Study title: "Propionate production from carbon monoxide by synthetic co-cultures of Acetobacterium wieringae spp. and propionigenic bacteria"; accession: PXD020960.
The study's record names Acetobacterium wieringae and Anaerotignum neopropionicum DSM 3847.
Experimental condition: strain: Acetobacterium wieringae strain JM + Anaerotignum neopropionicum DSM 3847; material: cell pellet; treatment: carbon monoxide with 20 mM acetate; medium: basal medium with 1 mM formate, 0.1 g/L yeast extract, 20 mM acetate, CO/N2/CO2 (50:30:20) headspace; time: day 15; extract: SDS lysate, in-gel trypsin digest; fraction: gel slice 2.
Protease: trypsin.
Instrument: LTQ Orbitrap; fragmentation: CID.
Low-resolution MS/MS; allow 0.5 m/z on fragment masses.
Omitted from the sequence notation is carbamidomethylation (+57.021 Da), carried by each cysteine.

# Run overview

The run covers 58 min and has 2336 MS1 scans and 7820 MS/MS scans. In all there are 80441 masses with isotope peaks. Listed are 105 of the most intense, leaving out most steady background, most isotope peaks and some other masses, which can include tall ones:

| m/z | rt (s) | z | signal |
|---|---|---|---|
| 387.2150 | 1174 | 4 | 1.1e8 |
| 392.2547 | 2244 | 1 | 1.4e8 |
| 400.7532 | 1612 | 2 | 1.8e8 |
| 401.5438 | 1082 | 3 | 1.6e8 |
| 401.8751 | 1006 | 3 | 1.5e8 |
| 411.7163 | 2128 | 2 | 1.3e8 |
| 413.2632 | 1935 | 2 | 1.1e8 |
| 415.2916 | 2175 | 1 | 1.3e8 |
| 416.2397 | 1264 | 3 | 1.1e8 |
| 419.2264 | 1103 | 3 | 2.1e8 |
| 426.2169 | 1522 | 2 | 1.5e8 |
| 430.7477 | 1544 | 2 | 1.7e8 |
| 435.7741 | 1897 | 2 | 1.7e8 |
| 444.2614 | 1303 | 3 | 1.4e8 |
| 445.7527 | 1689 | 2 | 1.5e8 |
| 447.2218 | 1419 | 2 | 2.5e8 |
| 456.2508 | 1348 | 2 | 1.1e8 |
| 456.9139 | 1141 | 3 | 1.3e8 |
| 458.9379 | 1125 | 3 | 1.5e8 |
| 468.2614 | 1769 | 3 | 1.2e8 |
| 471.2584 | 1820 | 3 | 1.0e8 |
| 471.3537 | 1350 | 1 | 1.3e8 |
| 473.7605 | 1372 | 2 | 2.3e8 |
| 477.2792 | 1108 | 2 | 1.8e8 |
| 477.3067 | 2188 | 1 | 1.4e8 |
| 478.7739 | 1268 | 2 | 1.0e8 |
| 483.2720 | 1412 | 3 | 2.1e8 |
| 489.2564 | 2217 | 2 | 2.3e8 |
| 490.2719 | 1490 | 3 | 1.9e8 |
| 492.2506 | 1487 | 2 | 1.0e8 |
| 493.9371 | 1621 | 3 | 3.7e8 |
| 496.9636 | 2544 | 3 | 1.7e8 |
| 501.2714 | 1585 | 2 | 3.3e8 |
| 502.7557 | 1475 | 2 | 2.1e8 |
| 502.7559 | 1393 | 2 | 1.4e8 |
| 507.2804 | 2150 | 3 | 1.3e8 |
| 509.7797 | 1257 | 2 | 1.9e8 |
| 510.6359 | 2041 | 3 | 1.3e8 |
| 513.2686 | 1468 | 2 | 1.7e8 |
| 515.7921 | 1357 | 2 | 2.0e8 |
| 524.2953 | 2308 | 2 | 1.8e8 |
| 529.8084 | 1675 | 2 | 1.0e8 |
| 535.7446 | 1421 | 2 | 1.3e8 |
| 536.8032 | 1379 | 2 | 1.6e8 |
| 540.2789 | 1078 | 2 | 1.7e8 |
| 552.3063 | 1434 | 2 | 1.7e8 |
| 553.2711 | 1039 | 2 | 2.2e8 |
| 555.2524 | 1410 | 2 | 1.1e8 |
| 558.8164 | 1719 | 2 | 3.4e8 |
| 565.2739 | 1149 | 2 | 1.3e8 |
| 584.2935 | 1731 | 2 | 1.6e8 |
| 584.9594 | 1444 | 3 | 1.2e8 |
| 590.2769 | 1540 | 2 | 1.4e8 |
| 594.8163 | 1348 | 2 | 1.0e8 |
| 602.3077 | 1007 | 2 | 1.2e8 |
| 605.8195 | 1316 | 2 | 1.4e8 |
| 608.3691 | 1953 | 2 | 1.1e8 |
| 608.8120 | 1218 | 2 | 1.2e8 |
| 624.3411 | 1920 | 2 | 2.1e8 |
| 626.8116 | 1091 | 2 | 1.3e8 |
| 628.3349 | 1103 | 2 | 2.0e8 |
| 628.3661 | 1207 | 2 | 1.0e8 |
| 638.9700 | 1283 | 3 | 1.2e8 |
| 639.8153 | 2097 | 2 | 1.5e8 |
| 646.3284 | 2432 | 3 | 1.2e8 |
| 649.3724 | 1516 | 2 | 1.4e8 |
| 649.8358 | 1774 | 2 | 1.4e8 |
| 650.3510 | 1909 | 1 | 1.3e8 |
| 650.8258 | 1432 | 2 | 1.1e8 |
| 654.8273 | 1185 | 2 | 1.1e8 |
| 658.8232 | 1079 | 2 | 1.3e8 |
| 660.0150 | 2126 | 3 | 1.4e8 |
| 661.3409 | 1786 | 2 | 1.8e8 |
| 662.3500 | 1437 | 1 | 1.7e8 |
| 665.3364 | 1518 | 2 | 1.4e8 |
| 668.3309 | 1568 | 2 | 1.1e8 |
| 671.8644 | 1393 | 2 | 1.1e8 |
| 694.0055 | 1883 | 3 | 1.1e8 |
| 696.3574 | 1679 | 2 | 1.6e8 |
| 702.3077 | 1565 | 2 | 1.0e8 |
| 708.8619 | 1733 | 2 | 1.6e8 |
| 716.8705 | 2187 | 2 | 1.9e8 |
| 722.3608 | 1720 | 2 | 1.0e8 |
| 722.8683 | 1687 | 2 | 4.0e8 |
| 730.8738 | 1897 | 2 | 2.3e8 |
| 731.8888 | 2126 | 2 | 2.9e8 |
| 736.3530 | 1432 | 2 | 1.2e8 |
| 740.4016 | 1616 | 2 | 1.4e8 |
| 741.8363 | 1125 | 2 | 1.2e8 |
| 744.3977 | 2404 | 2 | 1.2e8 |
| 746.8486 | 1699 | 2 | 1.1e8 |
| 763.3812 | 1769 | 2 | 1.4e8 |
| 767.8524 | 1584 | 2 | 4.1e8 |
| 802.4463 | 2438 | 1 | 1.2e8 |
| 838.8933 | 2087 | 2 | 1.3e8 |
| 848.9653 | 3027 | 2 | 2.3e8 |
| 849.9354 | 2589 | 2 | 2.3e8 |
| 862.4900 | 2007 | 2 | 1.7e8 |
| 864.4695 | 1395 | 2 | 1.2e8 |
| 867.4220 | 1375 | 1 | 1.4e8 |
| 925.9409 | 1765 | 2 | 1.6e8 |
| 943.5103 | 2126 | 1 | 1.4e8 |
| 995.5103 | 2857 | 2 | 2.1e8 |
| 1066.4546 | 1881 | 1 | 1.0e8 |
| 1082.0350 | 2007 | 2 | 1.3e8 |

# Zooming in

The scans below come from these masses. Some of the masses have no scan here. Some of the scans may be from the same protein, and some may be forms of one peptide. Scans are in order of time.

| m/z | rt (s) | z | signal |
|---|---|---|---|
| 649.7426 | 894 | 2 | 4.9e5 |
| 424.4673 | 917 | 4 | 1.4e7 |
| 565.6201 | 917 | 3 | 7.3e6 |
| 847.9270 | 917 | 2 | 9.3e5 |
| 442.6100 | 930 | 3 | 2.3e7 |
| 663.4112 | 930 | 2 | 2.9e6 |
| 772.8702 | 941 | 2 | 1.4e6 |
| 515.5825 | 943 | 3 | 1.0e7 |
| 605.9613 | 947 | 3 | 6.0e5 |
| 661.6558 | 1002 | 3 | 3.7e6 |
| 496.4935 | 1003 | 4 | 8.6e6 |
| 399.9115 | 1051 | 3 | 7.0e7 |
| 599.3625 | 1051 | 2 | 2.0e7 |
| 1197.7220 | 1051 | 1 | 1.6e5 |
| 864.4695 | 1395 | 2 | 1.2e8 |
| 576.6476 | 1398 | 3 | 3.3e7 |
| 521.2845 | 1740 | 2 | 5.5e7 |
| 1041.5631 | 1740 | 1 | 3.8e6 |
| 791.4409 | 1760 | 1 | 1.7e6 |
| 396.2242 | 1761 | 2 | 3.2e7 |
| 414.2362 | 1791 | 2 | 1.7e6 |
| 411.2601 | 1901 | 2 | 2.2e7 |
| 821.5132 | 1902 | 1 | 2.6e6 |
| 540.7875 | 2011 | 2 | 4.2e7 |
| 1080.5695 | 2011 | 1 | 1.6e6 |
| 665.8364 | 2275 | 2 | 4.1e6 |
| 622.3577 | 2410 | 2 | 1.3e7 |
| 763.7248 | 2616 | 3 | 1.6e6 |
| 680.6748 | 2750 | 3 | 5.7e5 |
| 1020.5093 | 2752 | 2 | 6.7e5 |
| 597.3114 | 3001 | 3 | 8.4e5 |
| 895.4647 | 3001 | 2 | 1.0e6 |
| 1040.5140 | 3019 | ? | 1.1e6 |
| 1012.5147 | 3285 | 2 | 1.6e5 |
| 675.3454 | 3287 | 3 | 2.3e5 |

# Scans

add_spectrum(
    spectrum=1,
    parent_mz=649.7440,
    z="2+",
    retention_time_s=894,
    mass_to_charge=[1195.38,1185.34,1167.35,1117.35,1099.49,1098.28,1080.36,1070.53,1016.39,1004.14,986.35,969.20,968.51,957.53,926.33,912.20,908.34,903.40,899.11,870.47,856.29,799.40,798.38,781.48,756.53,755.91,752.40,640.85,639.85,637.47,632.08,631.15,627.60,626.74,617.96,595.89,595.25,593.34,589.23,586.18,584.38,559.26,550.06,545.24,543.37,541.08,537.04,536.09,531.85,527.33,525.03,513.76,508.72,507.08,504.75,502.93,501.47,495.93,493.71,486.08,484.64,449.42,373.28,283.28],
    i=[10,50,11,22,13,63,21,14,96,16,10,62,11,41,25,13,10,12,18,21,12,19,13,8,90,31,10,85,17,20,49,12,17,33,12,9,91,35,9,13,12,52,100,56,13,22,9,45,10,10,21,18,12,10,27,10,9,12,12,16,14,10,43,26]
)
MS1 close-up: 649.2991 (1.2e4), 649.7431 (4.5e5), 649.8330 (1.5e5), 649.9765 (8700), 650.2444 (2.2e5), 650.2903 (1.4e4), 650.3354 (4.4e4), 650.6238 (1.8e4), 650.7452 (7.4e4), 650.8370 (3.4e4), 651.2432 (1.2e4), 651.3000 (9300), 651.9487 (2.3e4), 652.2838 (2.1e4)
Best match: ISEGCDHGCTY (prob. 99%)
Source protein: Ribosomal protein uS12 methylthiotransferase RimO (rimO, A0A5D0WSM3, Acetobacterium wieringae)
Labelled peaks: 283.28 y2 | 752.40 y6 | 912.20 y7 | 969.20 y8 | 1098.28 y9 | 1185.34 y10 | 593.34 y10^2 | 799.40 b7 | 856.29 b8 | 1016.39 b9 | 1117.35 b10 | 559.26 b10^2 | 1167.35 y10-H2O | 640.85 parent-H2O^2

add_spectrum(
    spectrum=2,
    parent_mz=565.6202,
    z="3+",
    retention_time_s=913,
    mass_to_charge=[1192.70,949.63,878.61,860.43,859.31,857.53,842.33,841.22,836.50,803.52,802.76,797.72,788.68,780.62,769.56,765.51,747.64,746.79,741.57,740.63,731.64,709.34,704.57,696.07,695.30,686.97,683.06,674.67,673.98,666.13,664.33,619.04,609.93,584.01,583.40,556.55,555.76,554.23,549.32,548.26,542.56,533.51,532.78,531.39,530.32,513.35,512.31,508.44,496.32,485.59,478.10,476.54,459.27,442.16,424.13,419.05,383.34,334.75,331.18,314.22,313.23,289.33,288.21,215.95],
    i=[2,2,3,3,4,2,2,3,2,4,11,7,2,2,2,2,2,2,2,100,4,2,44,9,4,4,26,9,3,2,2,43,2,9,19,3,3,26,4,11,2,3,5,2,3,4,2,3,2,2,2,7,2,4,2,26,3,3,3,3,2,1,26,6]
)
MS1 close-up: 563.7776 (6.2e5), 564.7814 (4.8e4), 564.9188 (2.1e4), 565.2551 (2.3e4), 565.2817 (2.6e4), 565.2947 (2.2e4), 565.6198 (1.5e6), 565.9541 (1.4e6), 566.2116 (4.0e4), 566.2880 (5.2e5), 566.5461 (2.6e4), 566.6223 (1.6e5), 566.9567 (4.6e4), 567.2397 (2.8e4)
Best match: TNDQATLDAPHKDLR (prob. 99%)
Source protein: Glyceraldehyde-3-phosphate dehydrogenase (gap, A0A5D0WNV3, Acetobacterium wieringae)
Labelled peaks: 288.21 y2 | 334.75 y5^2 | 836.50 y7 | 419.05 y7^2 | 532.78 y9^2 | 583.40 y10^2 | 619.04 y11^2 | 683.06 y12^2 | 740.63 y13^2 | 215.95 b2 | 331.18 b3 | 530.32 b5 | 859.31 b8 | 704.57 b13^2 | 442.16 b4-NH3 | 860.43 b8+i

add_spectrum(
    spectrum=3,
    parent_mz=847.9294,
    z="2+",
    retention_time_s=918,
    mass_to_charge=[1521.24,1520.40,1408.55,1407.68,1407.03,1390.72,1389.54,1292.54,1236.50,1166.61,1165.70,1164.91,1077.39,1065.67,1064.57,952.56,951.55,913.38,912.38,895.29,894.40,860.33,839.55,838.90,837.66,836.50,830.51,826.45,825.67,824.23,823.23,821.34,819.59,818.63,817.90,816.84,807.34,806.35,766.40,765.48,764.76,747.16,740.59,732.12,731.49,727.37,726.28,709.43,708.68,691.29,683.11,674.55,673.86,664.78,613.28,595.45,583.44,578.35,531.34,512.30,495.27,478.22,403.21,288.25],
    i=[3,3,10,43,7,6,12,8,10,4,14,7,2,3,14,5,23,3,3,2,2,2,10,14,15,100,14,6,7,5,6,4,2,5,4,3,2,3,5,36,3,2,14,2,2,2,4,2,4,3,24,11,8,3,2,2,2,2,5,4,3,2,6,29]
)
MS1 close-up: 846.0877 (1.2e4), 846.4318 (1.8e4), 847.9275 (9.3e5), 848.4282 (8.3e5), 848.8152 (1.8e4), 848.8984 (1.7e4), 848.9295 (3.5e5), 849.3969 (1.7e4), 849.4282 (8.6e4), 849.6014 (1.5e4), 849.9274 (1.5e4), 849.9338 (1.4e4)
The same neutral mass as scan 2, at another charge and at about the same time. The peaks in common include scan 2's y2, y7, y12^2 and y13^2.
Best match: TNDQATLDAPHKDLR (prob. 99%)
Source protein: Glyceraldehyde-3-phosphate dehydrogenase (gap, A0A5D0WNV3, Acetobacterium wieringae)
Labelled peaks: 288.25 y2 | 403.21 y3 | 531.34 y4 | 765.48 y6 | 836.50 y7 | 951.55 y8 | 1064.57 y9 | 1165.70 y10 | 683.11 y12^2 | 740.59 y13^2 | 1292.54 b12 | 1407.68 b13 | 512.30 b5-H2O | 613.28 b6-H2O | 726.28 b7-H2O | 912.38 b9-H2O | 1389.54 b13-H2O | 766.40 y6+i | 837.66 y7+i | 952.56 y8+i | 1065.67 y9+i | 1166.61 y10+i | 1408.55 b13+i

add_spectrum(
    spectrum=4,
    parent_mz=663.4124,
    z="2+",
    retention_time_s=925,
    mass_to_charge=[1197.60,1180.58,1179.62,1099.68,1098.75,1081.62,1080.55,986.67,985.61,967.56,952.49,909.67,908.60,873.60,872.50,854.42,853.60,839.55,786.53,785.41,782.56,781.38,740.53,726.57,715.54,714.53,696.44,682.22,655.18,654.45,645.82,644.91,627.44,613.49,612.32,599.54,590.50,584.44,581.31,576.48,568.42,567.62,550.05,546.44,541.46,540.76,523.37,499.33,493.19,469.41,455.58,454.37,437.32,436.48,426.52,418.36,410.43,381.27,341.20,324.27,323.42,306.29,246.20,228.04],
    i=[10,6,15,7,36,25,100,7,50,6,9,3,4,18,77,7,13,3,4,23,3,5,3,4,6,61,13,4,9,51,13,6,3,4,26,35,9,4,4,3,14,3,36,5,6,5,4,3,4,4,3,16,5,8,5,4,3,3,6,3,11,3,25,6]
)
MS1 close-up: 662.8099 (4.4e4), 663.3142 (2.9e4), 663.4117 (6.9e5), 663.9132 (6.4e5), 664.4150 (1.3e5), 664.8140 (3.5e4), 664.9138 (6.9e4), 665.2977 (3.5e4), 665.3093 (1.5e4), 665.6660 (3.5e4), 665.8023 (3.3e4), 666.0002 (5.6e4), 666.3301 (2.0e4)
Best match: KVIISAPAKGDVK (prob. 99%)
Source protein: Glyceraldehyde-3-phosphate dehydrogenase (gap, A0A5D0WNV3, Acetobacterium wieringae)
Labelled peaks: 246.20 y2 | 418.36 y4 | 546.44 y5 | 714.53 y7 | 785.41 y8 | 872.50 y9 | 985.61 y10 | 1098.75 y11 | 550.05 y11^2 | 1197.60 y12 | 599.54 y12^2 | 341.20 b3 | 454.37 b4 | 541.46 b5 | 612.32 b6 | 908.60 b9 | 1080.55 b11 | 1179.62 b12 | 696.44 y7-H2O | 967.56 y10-H2O | 323.42 b3-H2O | 436.48 b4-H2O | 523.37 b5-H2O | 584.44 a6 | 590.50 b12^2 or y12-H2O^2 | 654.45 parent-H2O^2 | 613.49 b6+i | 715.54 y7+i | 786.53 y8+i | 873.60 y9+i | 909.67 b9+i | 986.67 y10+i | 1081.62 b11+i | 1099.68 y11+i | 1180.58 b12+i

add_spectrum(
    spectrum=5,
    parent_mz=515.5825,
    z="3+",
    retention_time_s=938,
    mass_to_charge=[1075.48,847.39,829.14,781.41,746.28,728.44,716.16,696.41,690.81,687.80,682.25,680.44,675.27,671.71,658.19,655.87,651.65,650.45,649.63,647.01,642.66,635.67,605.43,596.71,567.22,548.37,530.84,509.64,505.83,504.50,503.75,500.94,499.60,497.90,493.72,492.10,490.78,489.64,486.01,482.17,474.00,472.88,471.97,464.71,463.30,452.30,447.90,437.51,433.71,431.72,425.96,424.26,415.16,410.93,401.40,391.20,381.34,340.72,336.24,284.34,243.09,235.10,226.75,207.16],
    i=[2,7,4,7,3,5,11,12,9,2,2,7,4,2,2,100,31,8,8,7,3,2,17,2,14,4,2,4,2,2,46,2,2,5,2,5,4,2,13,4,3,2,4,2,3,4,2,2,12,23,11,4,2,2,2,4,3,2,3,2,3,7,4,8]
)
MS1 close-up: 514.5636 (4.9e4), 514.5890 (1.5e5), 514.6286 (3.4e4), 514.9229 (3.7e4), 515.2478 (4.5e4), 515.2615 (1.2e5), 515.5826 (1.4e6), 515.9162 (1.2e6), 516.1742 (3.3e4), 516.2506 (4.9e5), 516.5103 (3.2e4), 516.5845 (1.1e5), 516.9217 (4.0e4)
Best match: AYTNDQATLDAPHK (prob. 99%)
Source protein: Glyceraldehyde-3-phosphate dehydrogenase (gap, A0A5D0WNV3, Acetobacterium wieringae)
Labelled peaks: 381.34 y3 | 452.30 y4 | 226.75 y4^2 | 567.22 y5 | 680.44 y6 | 781.41 y7 | 391.20 y7^2 | 490.78 y9^2 | 548.37 y10^2 | 605.43 y11^2 | 655.87 y12^2 | 235.10 b2 | 336.24 b3 | 431.72 y12-H2O^3 | 486.01 y13-H2O^3 | 675.27 b6-H2O | 746.28 b7-H2O | 847.39 b8-H2O | 1075.48 b10-H2O | 690.81 b13-H2O^2 | 207.16 a2

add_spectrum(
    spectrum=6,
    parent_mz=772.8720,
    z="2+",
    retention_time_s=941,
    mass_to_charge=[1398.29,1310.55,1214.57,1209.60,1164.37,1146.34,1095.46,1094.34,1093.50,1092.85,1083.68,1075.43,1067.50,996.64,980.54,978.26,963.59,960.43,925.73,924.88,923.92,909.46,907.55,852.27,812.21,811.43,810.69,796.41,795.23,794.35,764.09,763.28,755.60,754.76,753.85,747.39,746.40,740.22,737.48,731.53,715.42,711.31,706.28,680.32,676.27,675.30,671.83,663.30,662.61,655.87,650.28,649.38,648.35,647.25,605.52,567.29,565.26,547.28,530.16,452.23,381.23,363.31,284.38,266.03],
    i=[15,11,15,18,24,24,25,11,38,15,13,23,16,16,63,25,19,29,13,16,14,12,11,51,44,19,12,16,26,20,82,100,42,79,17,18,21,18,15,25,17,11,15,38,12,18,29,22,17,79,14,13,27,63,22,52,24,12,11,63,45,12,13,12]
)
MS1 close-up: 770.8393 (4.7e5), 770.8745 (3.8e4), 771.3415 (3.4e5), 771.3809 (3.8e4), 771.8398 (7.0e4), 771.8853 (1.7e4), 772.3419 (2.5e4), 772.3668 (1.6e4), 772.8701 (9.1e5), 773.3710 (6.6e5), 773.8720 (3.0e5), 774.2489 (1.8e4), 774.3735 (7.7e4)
The same neutral mass as scan 5, at another charge and at about the same time. Shared peaks include that scan's y3, y4, y5, y6, y11^2 and y12^2.
Best match: AYTNDQATLDAPHK (prob. 99%)
Source protein: Glyceraldehyde-3-phosphate dehydrogenase (gap, A0A5D0WNV3, Acetobacterium wieringae)
Labelled peaks: 284.38 y2 | 381.23 y3 | 452.23 y4 | 567.29 y5 | 680.32 y6 | 852.27 y8 | 980.54 y9 | 1095.46 y10 | 1209.60 y11 | 605.52 y11^2 | 1310.55 y12 | 655.87 y12^2 | 737.48 y13^2 | 565.26 b5 | 978.26 b9 | 1093.50 b10 | 1164.37 b11 | 266.03 y2-H2O | 363.31 y3-H2O | 663.30 y6-NH3 | 547.28 b5-H2O | 675.30 b6-H2O | 746.40 b7-H2O | 960.43 b9-H2O | 1075.43 b10-H2O | 1146.34 b11-H2O | 1094.34 b10+i

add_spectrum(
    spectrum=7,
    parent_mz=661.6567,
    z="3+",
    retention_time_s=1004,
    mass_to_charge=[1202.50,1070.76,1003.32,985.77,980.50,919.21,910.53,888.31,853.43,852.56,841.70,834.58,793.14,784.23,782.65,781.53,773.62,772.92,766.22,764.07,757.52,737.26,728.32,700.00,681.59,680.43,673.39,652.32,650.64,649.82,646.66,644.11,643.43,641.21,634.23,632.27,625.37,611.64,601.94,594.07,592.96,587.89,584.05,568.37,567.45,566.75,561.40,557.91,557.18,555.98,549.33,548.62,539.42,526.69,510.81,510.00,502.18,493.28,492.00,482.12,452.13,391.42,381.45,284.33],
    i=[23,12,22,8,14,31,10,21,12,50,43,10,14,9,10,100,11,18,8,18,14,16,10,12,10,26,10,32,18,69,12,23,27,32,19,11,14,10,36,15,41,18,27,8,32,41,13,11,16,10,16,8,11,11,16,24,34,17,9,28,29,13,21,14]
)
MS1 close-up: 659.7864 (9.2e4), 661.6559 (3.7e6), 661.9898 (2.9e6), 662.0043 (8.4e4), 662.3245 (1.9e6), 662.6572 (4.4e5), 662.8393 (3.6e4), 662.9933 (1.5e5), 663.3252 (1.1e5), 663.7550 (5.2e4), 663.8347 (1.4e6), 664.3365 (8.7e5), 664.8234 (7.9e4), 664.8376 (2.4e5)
Compared with scan 6, the neutral mass is about 438.22 Da heavier. Shared peaks include that scan's y4, y5, y6, y8, y9 and y13^2. Shifted by that mass: that scan's b5 to 1003.32 (b9 here).
Best match: TTVHAYTNDQATLDAPHK (prob. 99%)
Source protein: Glyceraldehyde-3-phosphate dehydrogenase (gap, A0A5D0WNV3, Acetobacterium wieringae)
Labelled peaks: 452.13 y4 | 567.45 y5 | 680.43 y6 | 781.53 y7 | 391.42 y7^2 | 852.56 y8 | 980.50 y9 | 548.62 y10^2 | 737.26 y13^2 | 772.92 y14^2 | 841.70 y15^2 | 673.39 b6 | 888.31 b8 | 1003.32 b9 | 502.18 b9^2 | 566.75 b10^2 | 1202.50 b11 | 601.94 b11^2 | 652.32 b12^2 | 766.22 b14^2 | 919.21 b17^2 | 549.33 y5-H2O | 592.96 b11-H2O^2 | 643.43 b12-H2O^2 | 700.00 b13-H2O^2 | 284.33 y2 or y5^2 | 568.37 y5+i | 681.59 y6+i | 782.65 y7+i | 853.43 y8+i

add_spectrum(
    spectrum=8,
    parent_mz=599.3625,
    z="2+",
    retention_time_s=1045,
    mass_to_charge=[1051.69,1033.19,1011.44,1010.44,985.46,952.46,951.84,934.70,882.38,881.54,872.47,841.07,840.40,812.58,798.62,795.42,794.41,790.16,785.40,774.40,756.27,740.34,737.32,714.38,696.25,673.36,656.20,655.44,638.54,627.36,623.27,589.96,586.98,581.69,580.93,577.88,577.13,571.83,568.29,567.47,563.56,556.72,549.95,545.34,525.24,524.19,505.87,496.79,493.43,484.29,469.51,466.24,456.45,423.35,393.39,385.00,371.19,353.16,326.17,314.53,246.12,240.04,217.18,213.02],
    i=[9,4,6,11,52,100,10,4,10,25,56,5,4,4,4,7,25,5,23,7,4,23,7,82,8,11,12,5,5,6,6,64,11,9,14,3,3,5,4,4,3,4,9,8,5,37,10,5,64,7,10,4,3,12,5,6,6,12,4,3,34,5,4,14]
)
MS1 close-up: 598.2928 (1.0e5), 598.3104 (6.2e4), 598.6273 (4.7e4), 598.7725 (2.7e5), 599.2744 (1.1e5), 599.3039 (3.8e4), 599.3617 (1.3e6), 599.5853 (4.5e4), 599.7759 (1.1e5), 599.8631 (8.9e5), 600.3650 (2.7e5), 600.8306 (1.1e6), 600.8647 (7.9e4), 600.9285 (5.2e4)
Against scan 4, this peptide measures about 128.10 Da lighter. The peaks in common include scan 4's y2, y7, y8, y9, y10 and y11^2. Shifted by that mass: scan 4's b3 to 213.02 (b2 here), b4 to 326.17 (b3 here), b6 to 484.29 (b5 here), b11 to 952.46 (b10 here), b12 to 1051.69 (b11 here).
Best match: VIISAPAKGDVK (prob. 99%)
Source protein: Glyceraldehyde-3-phosphate dehydrogenase (gap, A0A5D0WNV3, Acetobacterium wieringae)
Labelled peaks: 246.12 y2 | 714.38 y7 | 785.40 y8 | 872.47 y9 | 985.46 y10 | 493.43 y10^2 | 549.95 y11^2 | 213.02 b2 | 326.17 b3 | 484.29 b5 | 952.46 b10 | 1051.69 b11 | 466.24 b5-H2O | 589.96 parent-H2O^2

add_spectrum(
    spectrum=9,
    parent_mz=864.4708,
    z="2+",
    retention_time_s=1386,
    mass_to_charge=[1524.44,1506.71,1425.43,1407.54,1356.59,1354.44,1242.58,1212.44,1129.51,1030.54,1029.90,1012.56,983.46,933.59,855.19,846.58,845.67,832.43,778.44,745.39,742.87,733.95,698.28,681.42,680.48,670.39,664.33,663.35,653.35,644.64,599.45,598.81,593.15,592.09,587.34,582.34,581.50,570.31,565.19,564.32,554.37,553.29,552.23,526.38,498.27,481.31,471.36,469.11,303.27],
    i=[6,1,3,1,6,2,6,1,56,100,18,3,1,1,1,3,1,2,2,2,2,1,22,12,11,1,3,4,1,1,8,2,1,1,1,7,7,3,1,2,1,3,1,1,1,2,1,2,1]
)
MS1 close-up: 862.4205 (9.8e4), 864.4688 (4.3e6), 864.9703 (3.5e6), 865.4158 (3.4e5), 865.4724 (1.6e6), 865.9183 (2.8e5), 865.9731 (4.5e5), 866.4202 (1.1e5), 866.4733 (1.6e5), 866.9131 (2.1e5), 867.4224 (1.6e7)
Best match: TAAQNIVPTSTGAAAAVGK (prob. 99%)
Source protein: Glyceraldehyde-3-phosphate dehydrogenase (gap, A0A5D0WNV3, Acetobacterium wieringae)
Labelled peaks: 745.39 y9 | 832.43 y10 | 1030.54 y12 | 1129.51 y13 | 1242.58 y14 | 1356.59 y15 | 599.45 b6 | 698.28 b7 | 983.46 b10 | 1354.44 b15 | 1425.43 b16 | 570.31 y7-NH3 | 1012.56 y12-H2O | 469.11 b5-NH3 | 582.34 b6-NH3 | 680.48 b7-H2O | 681.42 b7-NH3

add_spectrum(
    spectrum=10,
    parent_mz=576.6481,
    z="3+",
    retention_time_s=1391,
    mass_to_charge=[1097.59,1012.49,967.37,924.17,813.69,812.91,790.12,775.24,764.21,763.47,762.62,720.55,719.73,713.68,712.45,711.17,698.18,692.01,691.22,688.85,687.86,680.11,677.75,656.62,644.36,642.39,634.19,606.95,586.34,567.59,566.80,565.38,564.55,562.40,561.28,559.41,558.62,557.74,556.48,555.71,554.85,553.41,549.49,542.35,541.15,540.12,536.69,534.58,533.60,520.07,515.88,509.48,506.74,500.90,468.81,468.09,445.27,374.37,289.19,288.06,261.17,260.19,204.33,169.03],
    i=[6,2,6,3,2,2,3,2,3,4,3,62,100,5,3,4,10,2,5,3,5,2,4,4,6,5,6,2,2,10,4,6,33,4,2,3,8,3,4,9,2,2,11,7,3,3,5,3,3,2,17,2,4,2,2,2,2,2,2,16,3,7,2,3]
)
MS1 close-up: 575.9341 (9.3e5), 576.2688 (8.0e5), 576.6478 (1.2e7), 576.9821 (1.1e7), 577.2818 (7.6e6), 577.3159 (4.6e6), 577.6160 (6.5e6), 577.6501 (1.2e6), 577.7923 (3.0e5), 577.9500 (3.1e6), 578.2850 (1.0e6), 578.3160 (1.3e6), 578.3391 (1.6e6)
Best match: TAAQNIVPTSTGAAAAVGK (prob. 90%)
Source protein: Glyceraldehyde-3-phosphate dehydrogenase (gap, A0A5D0WNV3, Acetobacterium wieringae)
Labelled peaks: 445.27 y5 | 644.36 y8 | 515.88 y12^2 | 698.18 b7 | 677.75 b15^2

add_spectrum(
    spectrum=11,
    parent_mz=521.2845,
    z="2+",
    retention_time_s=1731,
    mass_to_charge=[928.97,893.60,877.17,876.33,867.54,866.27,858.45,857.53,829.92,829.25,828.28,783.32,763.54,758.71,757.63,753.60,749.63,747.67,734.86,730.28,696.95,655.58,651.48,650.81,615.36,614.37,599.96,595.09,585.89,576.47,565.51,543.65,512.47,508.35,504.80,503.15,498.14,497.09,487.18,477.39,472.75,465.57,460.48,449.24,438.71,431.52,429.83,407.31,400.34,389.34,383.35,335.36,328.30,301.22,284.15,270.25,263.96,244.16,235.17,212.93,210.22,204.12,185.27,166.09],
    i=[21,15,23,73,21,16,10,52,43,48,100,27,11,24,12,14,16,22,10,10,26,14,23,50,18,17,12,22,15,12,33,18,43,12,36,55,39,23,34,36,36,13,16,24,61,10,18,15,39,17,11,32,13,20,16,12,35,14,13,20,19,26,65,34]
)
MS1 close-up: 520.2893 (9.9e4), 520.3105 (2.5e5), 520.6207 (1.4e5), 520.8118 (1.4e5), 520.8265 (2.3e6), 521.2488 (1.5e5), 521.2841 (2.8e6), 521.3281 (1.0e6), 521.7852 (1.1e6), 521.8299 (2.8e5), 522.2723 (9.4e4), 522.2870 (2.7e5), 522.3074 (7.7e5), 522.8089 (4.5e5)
Best match: LAEYVATKF (prob. 95%)
Source protein: Glyceraldehyde-3-phosphate dehydrogenase (gap, A0A5D0WNV3, Acetobacterium wieringae)
Labelled peaks: 166.09 y1 | 565.51 y5 | 857.53 y7 | 185.27 b2 | 477.39 b4 | 576.47 b5 | 512.47 parent-H2O^2 | 858.45 y7+i

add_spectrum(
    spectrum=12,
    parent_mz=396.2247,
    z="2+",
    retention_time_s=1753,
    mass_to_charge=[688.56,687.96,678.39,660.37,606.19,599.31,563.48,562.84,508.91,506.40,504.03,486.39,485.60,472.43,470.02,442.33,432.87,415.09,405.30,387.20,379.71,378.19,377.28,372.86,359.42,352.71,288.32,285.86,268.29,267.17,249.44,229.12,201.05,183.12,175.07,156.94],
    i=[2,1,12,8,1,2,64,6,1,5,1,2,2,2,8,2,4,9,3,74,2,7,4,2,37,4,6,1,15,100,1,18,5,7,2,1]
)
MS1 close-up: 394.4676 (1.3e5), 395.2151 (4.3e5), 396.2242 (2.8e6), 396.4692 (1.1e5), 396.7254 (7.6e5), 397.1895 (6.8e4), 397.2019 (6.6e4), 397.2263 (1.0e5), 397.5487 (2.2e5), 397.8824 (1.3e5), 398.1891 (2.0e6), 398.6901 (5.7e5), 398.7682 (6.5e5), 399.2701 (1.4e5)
Best match: LDGFALR (prob. 99%)
Source protein: Glyceraldehyde-3-phosphate dehydrogenase (gap, A0A5D0WNV3, Acetobacterium wieringae)
Labelled peaks: 175.07 y1 | 288.32 y2 | 359.42 y3 | 506.40 y4 | 563.48 y5 | 678.39 y6 | 229.12 b2 | 660.37 y6-H2O | 415.09 b4-H2O | 599.31 b6-H2O | 201.05 a2 | 405.30 a4 | 387.20 parent-H2O^2

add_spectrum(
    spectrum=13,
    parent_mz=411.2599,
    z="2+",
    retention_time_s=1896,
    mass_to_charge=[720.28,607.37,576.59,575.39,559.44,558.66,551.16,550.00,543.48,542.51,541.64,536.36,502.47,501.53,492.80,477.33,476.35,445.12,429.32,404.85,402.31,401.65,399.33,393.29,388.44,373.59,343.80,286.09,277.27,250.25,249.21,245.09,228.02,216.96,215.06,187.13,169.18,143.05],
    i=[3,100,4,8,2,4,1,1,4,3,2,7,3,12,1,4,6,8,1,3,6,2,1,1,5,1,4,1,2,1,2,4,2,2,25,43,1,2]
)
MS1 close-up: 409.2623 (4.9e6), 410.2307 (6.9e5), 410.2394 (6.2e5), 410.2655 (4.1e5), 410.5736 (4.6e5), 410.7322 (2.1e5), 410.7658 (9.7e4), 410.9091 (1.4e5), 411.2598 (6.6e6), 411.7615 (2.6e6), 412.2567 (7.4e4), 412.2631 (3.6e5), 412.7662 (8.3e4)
Best match: TLAYLLK (prob. 95%)
Source protein: Glyceraldehyde-3-phosphate dehydrogenase (gap, A0A5D0WNV3, Acetobacterium wieringae)
Labelled peaks: 536.36 y4 | 607.37 y5 | 720.28 y6 | 215.06 b2 | 187.13 a2 | 402.31 parent-H2O^2

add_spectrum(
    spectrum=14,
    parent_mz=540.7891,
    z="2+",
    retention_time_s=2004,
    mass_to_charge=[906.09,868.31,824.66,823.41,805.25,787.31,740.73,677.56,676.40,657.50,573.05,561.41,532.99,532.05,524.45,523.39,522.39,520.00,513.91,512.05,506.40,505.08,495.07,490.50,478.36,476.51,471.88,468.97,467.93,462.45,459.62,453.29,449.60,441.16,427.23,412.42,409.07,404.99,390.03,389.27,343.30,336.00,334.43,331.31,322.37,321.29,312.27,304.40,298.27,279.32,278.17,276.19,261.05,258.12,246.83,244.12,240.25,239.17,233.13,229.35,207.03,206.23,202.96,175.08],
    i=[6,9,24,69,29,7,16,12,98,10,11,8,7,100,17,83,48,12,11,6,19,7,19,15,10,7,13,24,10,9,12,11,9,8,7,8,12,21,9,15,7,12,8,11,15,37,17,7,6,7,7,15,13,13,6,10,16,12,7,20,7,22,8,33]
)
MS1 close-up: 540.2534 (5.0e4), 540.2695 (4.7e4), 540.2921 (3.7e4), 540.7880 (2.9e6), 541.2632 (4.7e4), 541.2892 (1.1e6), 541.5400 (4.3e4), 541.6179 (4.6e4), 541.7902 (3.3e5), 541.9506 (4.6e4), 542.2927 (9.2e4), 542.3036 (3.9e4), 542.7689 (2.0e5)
Best match: GSLFDATLTR (prob. 99%)
Source protein: Glyceraldehyde-3-phosphate dehydrogenase (gap, A0A5D0WNV3, Acetobacterium wieringae)
Labelled peaks: 175.08 y1 | 276.19 y2 | 389.27 y3 | 561.41 y5 | 676.40 y6 | 823.41 y7 | 412.42 y7^2 | 468.97 y8^2 | 258.12 b3 | 787.31 b8-H2O | 532.05 parent-H2O^2 | 677.56 y6+i

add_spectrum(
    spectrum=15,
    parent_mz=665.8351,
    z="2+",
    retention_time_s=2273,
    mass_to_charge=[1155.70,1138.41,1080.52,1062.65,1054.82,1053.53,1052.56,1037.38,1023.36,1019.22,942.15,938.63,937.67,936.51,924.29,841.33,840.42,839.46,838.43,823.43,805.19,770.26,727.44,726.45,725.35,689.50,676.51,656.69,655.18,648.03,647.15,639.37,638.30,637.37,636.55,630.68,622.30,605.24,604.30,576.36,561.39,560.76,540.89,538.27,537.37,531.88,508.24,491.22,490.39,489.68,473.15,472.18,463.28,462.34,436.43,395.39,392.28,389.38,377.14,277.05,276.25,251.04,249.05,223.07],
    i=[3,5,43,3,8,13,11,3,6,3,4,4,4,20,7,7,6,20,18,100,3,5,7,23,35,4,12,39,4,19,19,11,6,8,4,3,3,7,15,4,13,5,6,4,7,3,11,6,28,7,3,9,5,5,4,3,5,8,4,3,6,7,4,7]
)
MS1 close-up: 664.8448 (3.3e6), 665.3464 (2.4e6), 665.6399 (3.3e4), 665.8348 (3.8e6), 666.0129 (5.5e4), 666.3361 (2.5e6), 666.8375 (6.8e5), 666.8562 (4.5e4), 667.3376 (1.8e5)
Relative to scan 14, the neutral mass is about 250.09 Da heavier. Shared peaks include that scan's y2, y3, y5, y6 and y7. Moved by the same mass: scan 14's b3 to 508.24 (b5 here).
Best match: SYGSLFDATLTR (prob. 99%)
Source protein: Glyceraldehyde-3-phosphate dehydrogenase (gap, A0A5D0WNV3, Acetobacterium wieringae)
Labelled peaks: 276.25 y2 | 389.38 y3 | 490.39 y4 | 561.39 y5 | 676.51 y6 | 823.43 y7 | 936.51 y8 | 1080.52 y10 | 540.89 y10^2 | 622.30 y11^2 | 251.04 b2 | 508.24 b5 | 655.18 b6 | 770.26 b7 | 841.33 b8 | 1062.65 y10-H2O | 377.14 b4-H2O | 637.37 b6-H2O | 223.07 a2 | 656.69 parent-H2O^2 | 937.67 y8+i

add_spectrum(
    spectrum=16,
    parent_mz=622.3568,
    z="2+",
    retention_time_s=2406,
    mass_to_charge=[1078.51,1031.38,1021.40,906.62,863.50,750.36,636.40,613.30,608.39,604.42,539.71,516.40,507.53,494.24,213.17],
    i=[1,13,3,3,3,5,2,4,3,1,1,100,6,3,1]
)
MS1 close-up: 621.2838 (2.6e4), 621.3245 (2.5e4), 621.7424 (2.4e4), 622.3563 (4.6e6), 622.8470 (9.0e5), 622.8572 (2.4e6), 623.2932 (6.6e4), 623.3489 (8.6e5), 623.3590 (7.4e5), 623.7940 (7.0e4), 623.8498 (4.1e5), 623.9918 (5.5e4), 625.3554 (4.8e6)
Best match: VLPALNGKLDGF (prob. 99%)
Source protein: Glyceraldehyde-3-phosphate dehydrogenase (gap, A0A5D0WNV3, Acetobacterium wieringae)
Labelled peaks: 636.40 y6 | 750.36 y7 | 863.50 y8 | 1031.38 y10 | 516.40 y10^2 | 213.17 b2 | 494.24 b5 | 608.39 b6 | 906.62 b9 | 1021.40 b10 | 1078.51 b11 | 507.53 y10-H2O^2 | 613.30 parent-H2O^2

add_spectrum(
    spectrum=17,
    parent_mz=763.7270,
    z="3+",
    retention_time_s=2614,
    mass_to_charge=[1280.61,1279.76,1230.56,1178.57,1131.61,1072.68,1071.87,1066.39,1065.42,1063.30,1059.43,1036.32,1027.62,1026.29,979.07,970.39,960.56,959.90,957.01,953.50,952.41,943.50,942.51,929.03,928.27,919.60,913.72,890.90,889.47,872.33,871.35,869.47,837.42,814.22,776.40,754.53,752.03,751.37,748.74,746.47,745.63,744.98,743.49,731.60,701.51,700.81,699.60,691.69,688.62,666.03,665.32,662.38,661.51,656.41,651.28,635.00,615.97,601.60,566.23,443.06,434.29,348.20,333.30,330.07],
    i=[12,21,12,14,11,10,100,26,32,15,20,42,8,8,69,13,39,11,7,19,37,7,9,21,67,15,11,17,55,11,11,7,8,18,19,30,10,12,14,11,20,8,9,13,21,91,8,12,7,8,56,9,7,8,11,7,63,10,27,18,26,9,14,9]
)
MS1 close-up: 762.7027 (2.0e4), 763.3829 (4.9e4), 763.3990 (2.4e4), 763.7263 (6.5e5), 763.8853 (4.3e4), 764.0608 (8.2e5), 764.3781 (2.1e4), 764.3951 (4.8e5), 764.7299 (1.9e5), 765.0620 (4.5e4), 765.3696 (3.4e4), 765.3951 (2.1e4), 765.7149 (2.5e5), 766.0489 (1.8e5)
Best match: RLMADNPAFDVVAINDLTDAK (prob. 99%)
Source protein: Glyceraldehyde-3-phosphate dehydrogenase (gap, A0A5D0WNV3, Acetobacterium wieringae)
Labelled peaks: 333.30 y3 | 434.29 y4 | 662.38 y6 | 776.40 y7 | 889.47 y8 | 960.56 y9 | 869.47 b8 | 1131.61 b10 | 566.23 b10^2 | 1230.56 b11 | 615.97 b11^2 | 665.32 b12^2 | 700.81 b13^2 | 928.27 b17^2 | 979.07 b18^2 | 1036.32 b19^2 | 1071.87 b20^2 | 942.51 y9-H2O | 656.41 b12-H2O^2 | 919.60 b17-H2O^2 | 1027.62 b19-H2O^2 | 1063.30 b20-H2O^2

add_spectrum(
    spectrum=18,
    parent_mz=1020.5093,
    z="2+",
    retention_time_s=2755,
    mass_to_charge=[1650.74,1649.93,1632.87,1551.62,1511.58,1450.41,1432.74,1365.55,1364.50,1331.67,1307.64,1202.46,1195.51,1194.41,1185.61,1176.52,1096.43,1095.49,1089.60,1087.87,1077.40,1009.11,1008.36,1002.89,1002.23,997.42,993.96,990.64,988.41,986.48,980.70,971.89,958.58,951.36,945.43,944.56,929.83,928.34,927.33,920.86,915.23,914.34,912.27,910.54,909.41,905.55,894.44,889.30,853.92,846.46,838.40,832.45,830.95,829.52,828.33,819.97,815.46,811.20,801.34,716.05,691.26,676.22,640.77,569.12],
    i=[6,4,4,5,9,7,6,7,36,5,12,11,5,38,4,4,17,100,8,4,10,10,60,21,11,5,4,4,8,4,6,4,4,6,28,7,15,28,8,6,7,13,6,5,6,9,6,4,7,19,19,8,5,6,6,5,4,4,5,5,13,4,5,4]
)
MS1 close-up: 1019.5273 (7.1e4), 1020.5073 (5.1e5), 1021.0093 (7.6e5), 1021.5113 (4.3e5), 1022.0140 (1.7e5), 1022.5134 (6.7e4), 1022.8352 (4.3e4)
Best match: VLNDSFGLVSGLM[Oxidation]TTVHAY (prob. 99%)
Source protein: Glyceraldehyde-3-phosphate dehydrogenase (gap, A0A5D0WNV3, Acetobacterium wieringae)
Labelled peaks: 691.26 y6 | 838.40 y7 | 951.36 y8 | 1008.36 y9 | 1095.49 y10 | 1194.41 y11 | 1307.64 y12 | 1364.50 y13 | 1511.58 y14 | 914.34 y17^2 | 676.22 b6 | 846.46 b8 | 945.43 b9 | 1089.60 b11 | 1202.46 b12 | 1551.62 b15 | 1650.74 b16 | 929.83 b18^2 | 1077.40 y10-H2O | 1176.52 y11-H2O | 905.55 y17-H2O^2 | 828.33 b8-H2O | 829.52 b8-NH3 | 927.33 b9-H2O | 928.34 b9-NH3 | 1185.61 b12-NH3 | 1331.67 b13-H2O | 1432.74 b14-H2O | 1632.87 b16-H2O | 1096.43 y10+i | 1195.51 y11+i | 1365.55 y13+i

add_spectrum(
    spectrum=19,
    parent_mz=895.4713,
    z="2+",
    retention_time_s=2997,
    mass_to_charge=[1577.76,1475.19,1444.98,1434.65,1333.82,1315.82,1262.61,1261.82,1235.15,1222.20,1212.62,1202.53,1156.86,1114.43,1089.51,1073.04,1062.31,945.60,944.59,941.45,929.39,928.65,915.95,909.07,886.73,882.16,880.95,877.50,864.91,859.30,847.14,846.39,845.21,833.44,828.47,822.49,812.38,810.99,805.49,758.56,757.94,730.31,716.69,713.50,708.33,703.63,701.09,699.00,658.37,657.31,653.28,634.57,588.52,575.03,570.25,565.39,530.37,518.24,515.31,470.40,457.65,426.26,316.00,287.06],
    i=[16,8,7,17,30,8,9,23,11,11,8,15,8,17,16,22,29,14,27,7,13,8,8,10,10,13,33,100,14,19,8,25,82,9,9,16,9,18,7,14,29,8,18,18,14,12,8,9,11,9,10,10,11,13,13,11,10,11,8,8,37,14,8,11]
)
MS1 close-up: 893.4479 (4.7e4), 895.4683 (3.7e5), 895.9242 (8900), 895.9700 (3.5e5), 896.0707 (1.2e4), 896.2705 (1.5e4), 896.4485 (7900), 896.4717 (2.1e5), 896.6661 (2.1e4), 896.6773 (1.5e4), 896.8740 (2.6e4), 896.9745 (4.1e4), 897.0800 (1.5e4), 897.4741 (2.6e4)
Against scan 18, this peptide measures about 250.08 Da lighter. Recurring here: scan 18's b11 and b12. Moved by the same mass: that scan's y8 to 701.09 (y6 here), y9 to 758.56 (y7 here), y10 to 845.21 (y8 here), y11 to 944.59 (y9 here), y13 to 1114.43 (y11 here).
Best match: VLNDSFGLVSGLMTTVH (prob. 90%)
Source protein: Glyceraldehyde-3-phosphate dehydrogenase (gap, A0A5D0WNV3, Acetobacterium wieringae)
Labelled peaks: 457.65 y4 | 701.09 y6 | 758.56 y7 | 845.21 y8 | 944.59 y9 | 1114.43 y11 | 1261.82 y12 | 1577.76 y15 | 1089.51 b11 | 1202.53 b12 | 1333.82 b13 | 1434.65 b14 | 570.25 y5-H2O | 658.37 b6-H2O | 828.47 b8-H2O | 928.65 b9-NH3 | 886.73 parent-H2O^2

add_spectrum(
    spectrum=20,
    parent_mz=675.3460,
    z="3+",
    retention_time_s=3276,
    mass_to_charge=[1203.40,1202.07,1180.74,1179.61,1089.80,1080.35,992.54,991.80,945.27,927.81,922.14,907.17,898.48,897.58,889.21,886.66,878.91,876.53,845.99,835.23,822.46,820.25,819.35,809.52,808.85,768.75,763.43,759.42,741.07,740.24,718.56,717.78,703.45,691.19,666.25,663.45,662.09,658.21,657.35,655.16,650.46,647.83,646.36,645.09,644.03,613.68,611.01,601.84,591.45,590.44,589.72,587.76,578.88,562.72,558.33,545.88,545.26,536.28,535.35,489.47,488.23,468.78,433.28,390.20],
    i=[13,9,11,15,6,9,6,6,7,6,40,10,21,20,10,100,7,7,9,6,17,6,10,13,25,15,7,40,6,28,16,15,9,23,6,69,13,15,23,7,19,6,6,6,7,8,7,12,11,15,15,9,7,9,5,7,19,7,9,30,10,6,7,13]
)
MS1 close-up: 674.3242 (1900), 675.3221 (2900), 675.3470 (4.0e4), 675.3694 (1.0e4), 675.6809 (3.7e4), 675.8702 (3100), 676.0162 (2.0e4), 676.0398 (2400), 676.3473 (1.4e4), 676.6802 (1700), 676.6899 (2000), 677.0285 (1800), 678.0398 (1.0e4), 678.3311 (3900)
Compared with scan 18, this peptide measures about 15.99 Da lighter. Recurring here: that scan's b11 and y6. Moved by the same mass, divided by the ion's charge: scan 18's b18^2 to 922.14, y7 to 822.46, y9 to 992.54.
Best match: VLNDSFGLVSGLMTTVHAY (prob. 99%)
Source protein: Glyceraldehyde-3-phosphate dehydrogenase (gap, A0A5D0WNV3, Acetobacterium wieringae)
Labelled peaks: 390.20 y3 | 489.47 y4 | 590.44 y5 | 691.19 y6 | 822.46 y7 | 992.54 y9 | 589.72 y11^2 | 646.36 y12^2 | 1089.80 b11 | 545.26 b11^2 | 601.84 b12^2 | 768.75 b15^2 | 886.66 b17^2 | 922.14 b18^2 | 759.42 b15-H2O^2

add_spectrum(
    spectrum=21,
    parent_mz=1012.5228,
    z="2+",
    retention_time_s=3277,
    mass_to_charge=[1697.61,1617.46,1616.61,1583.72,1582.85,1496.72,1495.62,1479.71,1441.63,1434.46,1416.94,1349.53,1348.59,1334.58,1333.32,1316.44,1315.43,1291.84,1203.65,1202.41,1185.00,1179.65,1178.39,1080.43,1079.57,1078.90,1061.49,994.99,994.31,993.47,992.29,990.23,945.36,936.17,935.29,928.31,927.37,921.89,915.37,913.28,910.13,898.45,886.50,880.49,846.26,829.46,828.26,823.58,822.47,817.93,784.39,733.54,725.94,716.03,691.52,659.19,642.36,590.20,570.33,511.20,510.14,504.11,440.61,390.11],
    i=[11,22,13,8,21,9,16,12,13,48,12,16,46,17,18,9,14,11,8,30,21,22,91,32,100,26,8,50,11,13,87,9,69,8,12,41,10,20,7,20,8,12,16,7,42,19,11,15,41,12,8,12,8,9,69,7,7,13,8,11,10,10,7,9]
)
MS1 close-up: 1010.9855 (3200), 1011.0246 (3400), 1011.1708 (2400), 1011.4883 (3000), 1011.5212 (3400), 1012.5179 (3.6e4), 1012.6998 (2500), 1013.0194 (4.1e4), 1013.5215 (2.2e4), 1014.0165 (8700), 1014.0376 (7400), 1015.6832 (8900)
Same neutral mass as scan 20, in a different charge state and at about the same time. Recurring here: scan 20's b17^2, b18^2, y3, y5, y6, y7 and y9.
Best match: VLNDSFGLVSGLMTTVHAY (prob. 90%)
Source protein: Glyceraldehyde-3-phosphate dehydrogenase (gap, A0A5D0WNV3, Acetobacterium wieringae)
Labelled peaks: 390.11 y3 | 590.20 y5 | 691.52 y6 | 822.47 y7 | 935.29 y8 | 992.29 y9 | 1079.57 y10 | 1178.39 y11 | 1348.59 y13 | 1495.62 y14 | 1582.85 y15 | 1697.61 y16 | 846.26 b8 | 945.36 b9 | 1202.41 b12 | 1434.46 b14 | 886.50 b17^2 | 921.89 b18^2 | 511.20 b5-H2O | 659.19 b6-NH3 | 716.03 b7-NH3 | 828.26 b8-H2O | 829.46 b8-NH3 | 927.37 b9-H2O | 928.31 b9-NH3 | 1315.43 b13-H2O | 1616.61 b16-H2O | 1061.49 a11 or y10-H2O | 823.58 y7+i | 936.17 y8+i | 993.47 y9+i | 1080.43 y10+i | 1316.44 b13-H2O+i | 1349.53 y13+i | 1496.72 y14+i | 1583.72 y15+i

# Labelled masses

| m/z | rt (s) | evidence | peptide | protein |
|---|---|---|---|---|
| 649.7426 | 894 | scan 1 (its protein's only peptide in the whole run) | ISEGCDHGCTY | rimO (rests on one peptide) |
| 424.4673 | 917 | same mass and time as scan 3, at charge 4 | TNDQATLDAPHKDLR | gap |
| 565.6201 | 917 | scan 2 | TNDQATLDAPHKDLR | gap |
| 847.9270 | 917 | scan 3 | TNDQATLDAPHKDLR | gap |
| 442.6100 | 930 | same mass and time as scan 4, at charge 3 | KVIISAPAKGDVK | gap |
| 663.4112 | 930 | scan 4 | KVIISAPAKGDVK | gap |
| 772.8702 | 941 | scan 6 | AYTNDQATLDAPHK | gap |
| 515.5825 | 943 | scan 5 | AYTNDQATLDAPHK | gap |
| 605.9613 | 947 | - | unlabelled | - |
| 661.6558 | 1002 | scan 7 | TTVHAYTNDQATLDAPHK | gap |
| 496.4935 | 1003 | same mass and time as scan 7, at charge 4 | TTVHAYTNDQATLDAPHK | gap |
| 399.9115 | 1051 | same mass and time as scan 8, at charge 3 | VIISAPAKGDVK | gap |
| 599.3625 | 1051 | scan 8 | VIISAPAKGDVK | gap |
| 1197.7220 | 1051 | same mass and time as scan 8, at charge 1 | VIISAPAKGDVK | gap |
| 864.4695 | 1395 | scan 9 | TAAQNIVPTSTGAAAAVGK | gap |
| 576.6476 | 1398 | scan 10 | TAAQNIVPTSTGAAAAVGK | gap |
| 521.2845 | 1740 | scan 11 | LAEYVATKF | gap |
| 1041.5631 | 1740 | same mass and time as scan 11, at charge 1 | LAEYVATKF | gap |
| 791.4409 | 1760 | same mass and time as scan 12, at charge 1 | LDGFALR | gap |
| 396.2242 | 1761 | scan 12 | LDGFALR | gap |
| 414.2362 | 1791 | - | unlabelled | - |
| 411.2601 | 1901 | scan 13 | TLAYLLK | gap |
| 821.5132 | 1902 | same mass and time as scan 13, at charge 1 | TLAYLLK | gap |
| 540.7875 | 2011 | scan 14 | GSLFDATLTR | gap |
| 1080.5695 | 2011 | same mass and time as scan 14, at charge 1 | GSLFDATLTR | gap |
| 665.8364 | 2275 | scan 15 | SYGSLFDATLTR | gap |
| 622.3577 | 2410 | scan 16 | VLPALNGKLDGF | gap |
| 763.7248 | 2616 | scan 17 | RLMADNPAFDVVAINDLTDAK | gap |
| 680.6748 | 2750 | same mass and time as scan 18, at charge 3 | VLNDSFGLVSGLM[Oxidation]TTVHAY | gap |
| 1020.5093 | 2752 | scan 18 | VLNDSFGLVSGLM[Oxidation]TTVHAY | gap |
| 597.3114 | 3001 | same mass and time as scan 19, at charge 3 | VLNDSFGLVSGLMTTVH | gap |
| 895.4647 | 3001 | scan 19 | VLNDSFGLVSGLMTTVH | gap |
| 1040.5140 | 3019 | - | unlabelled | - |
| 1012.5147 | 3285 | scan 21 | VLNDSFGLVSGLMTTVHAY | gap |
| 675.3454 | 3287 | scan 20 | VLNDSFGLVSGLMTTVHAY | gap |

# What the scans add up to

- Scans 2, 3, 4, 5, 6, 7, 8, 9, 10, 11, 12, 13, 14, 15, 16, 17, 18, 19, 20 and 21: 15 peptides of Glyceraldehyde-3-phosphate dehydrogenase (gap, A0A5D0WNV3, Acetobacterium wieringae). These scans cover residues 19-46, 117-129, 163-196, 200-233, 285-296 and 326-334 of its 334 residues.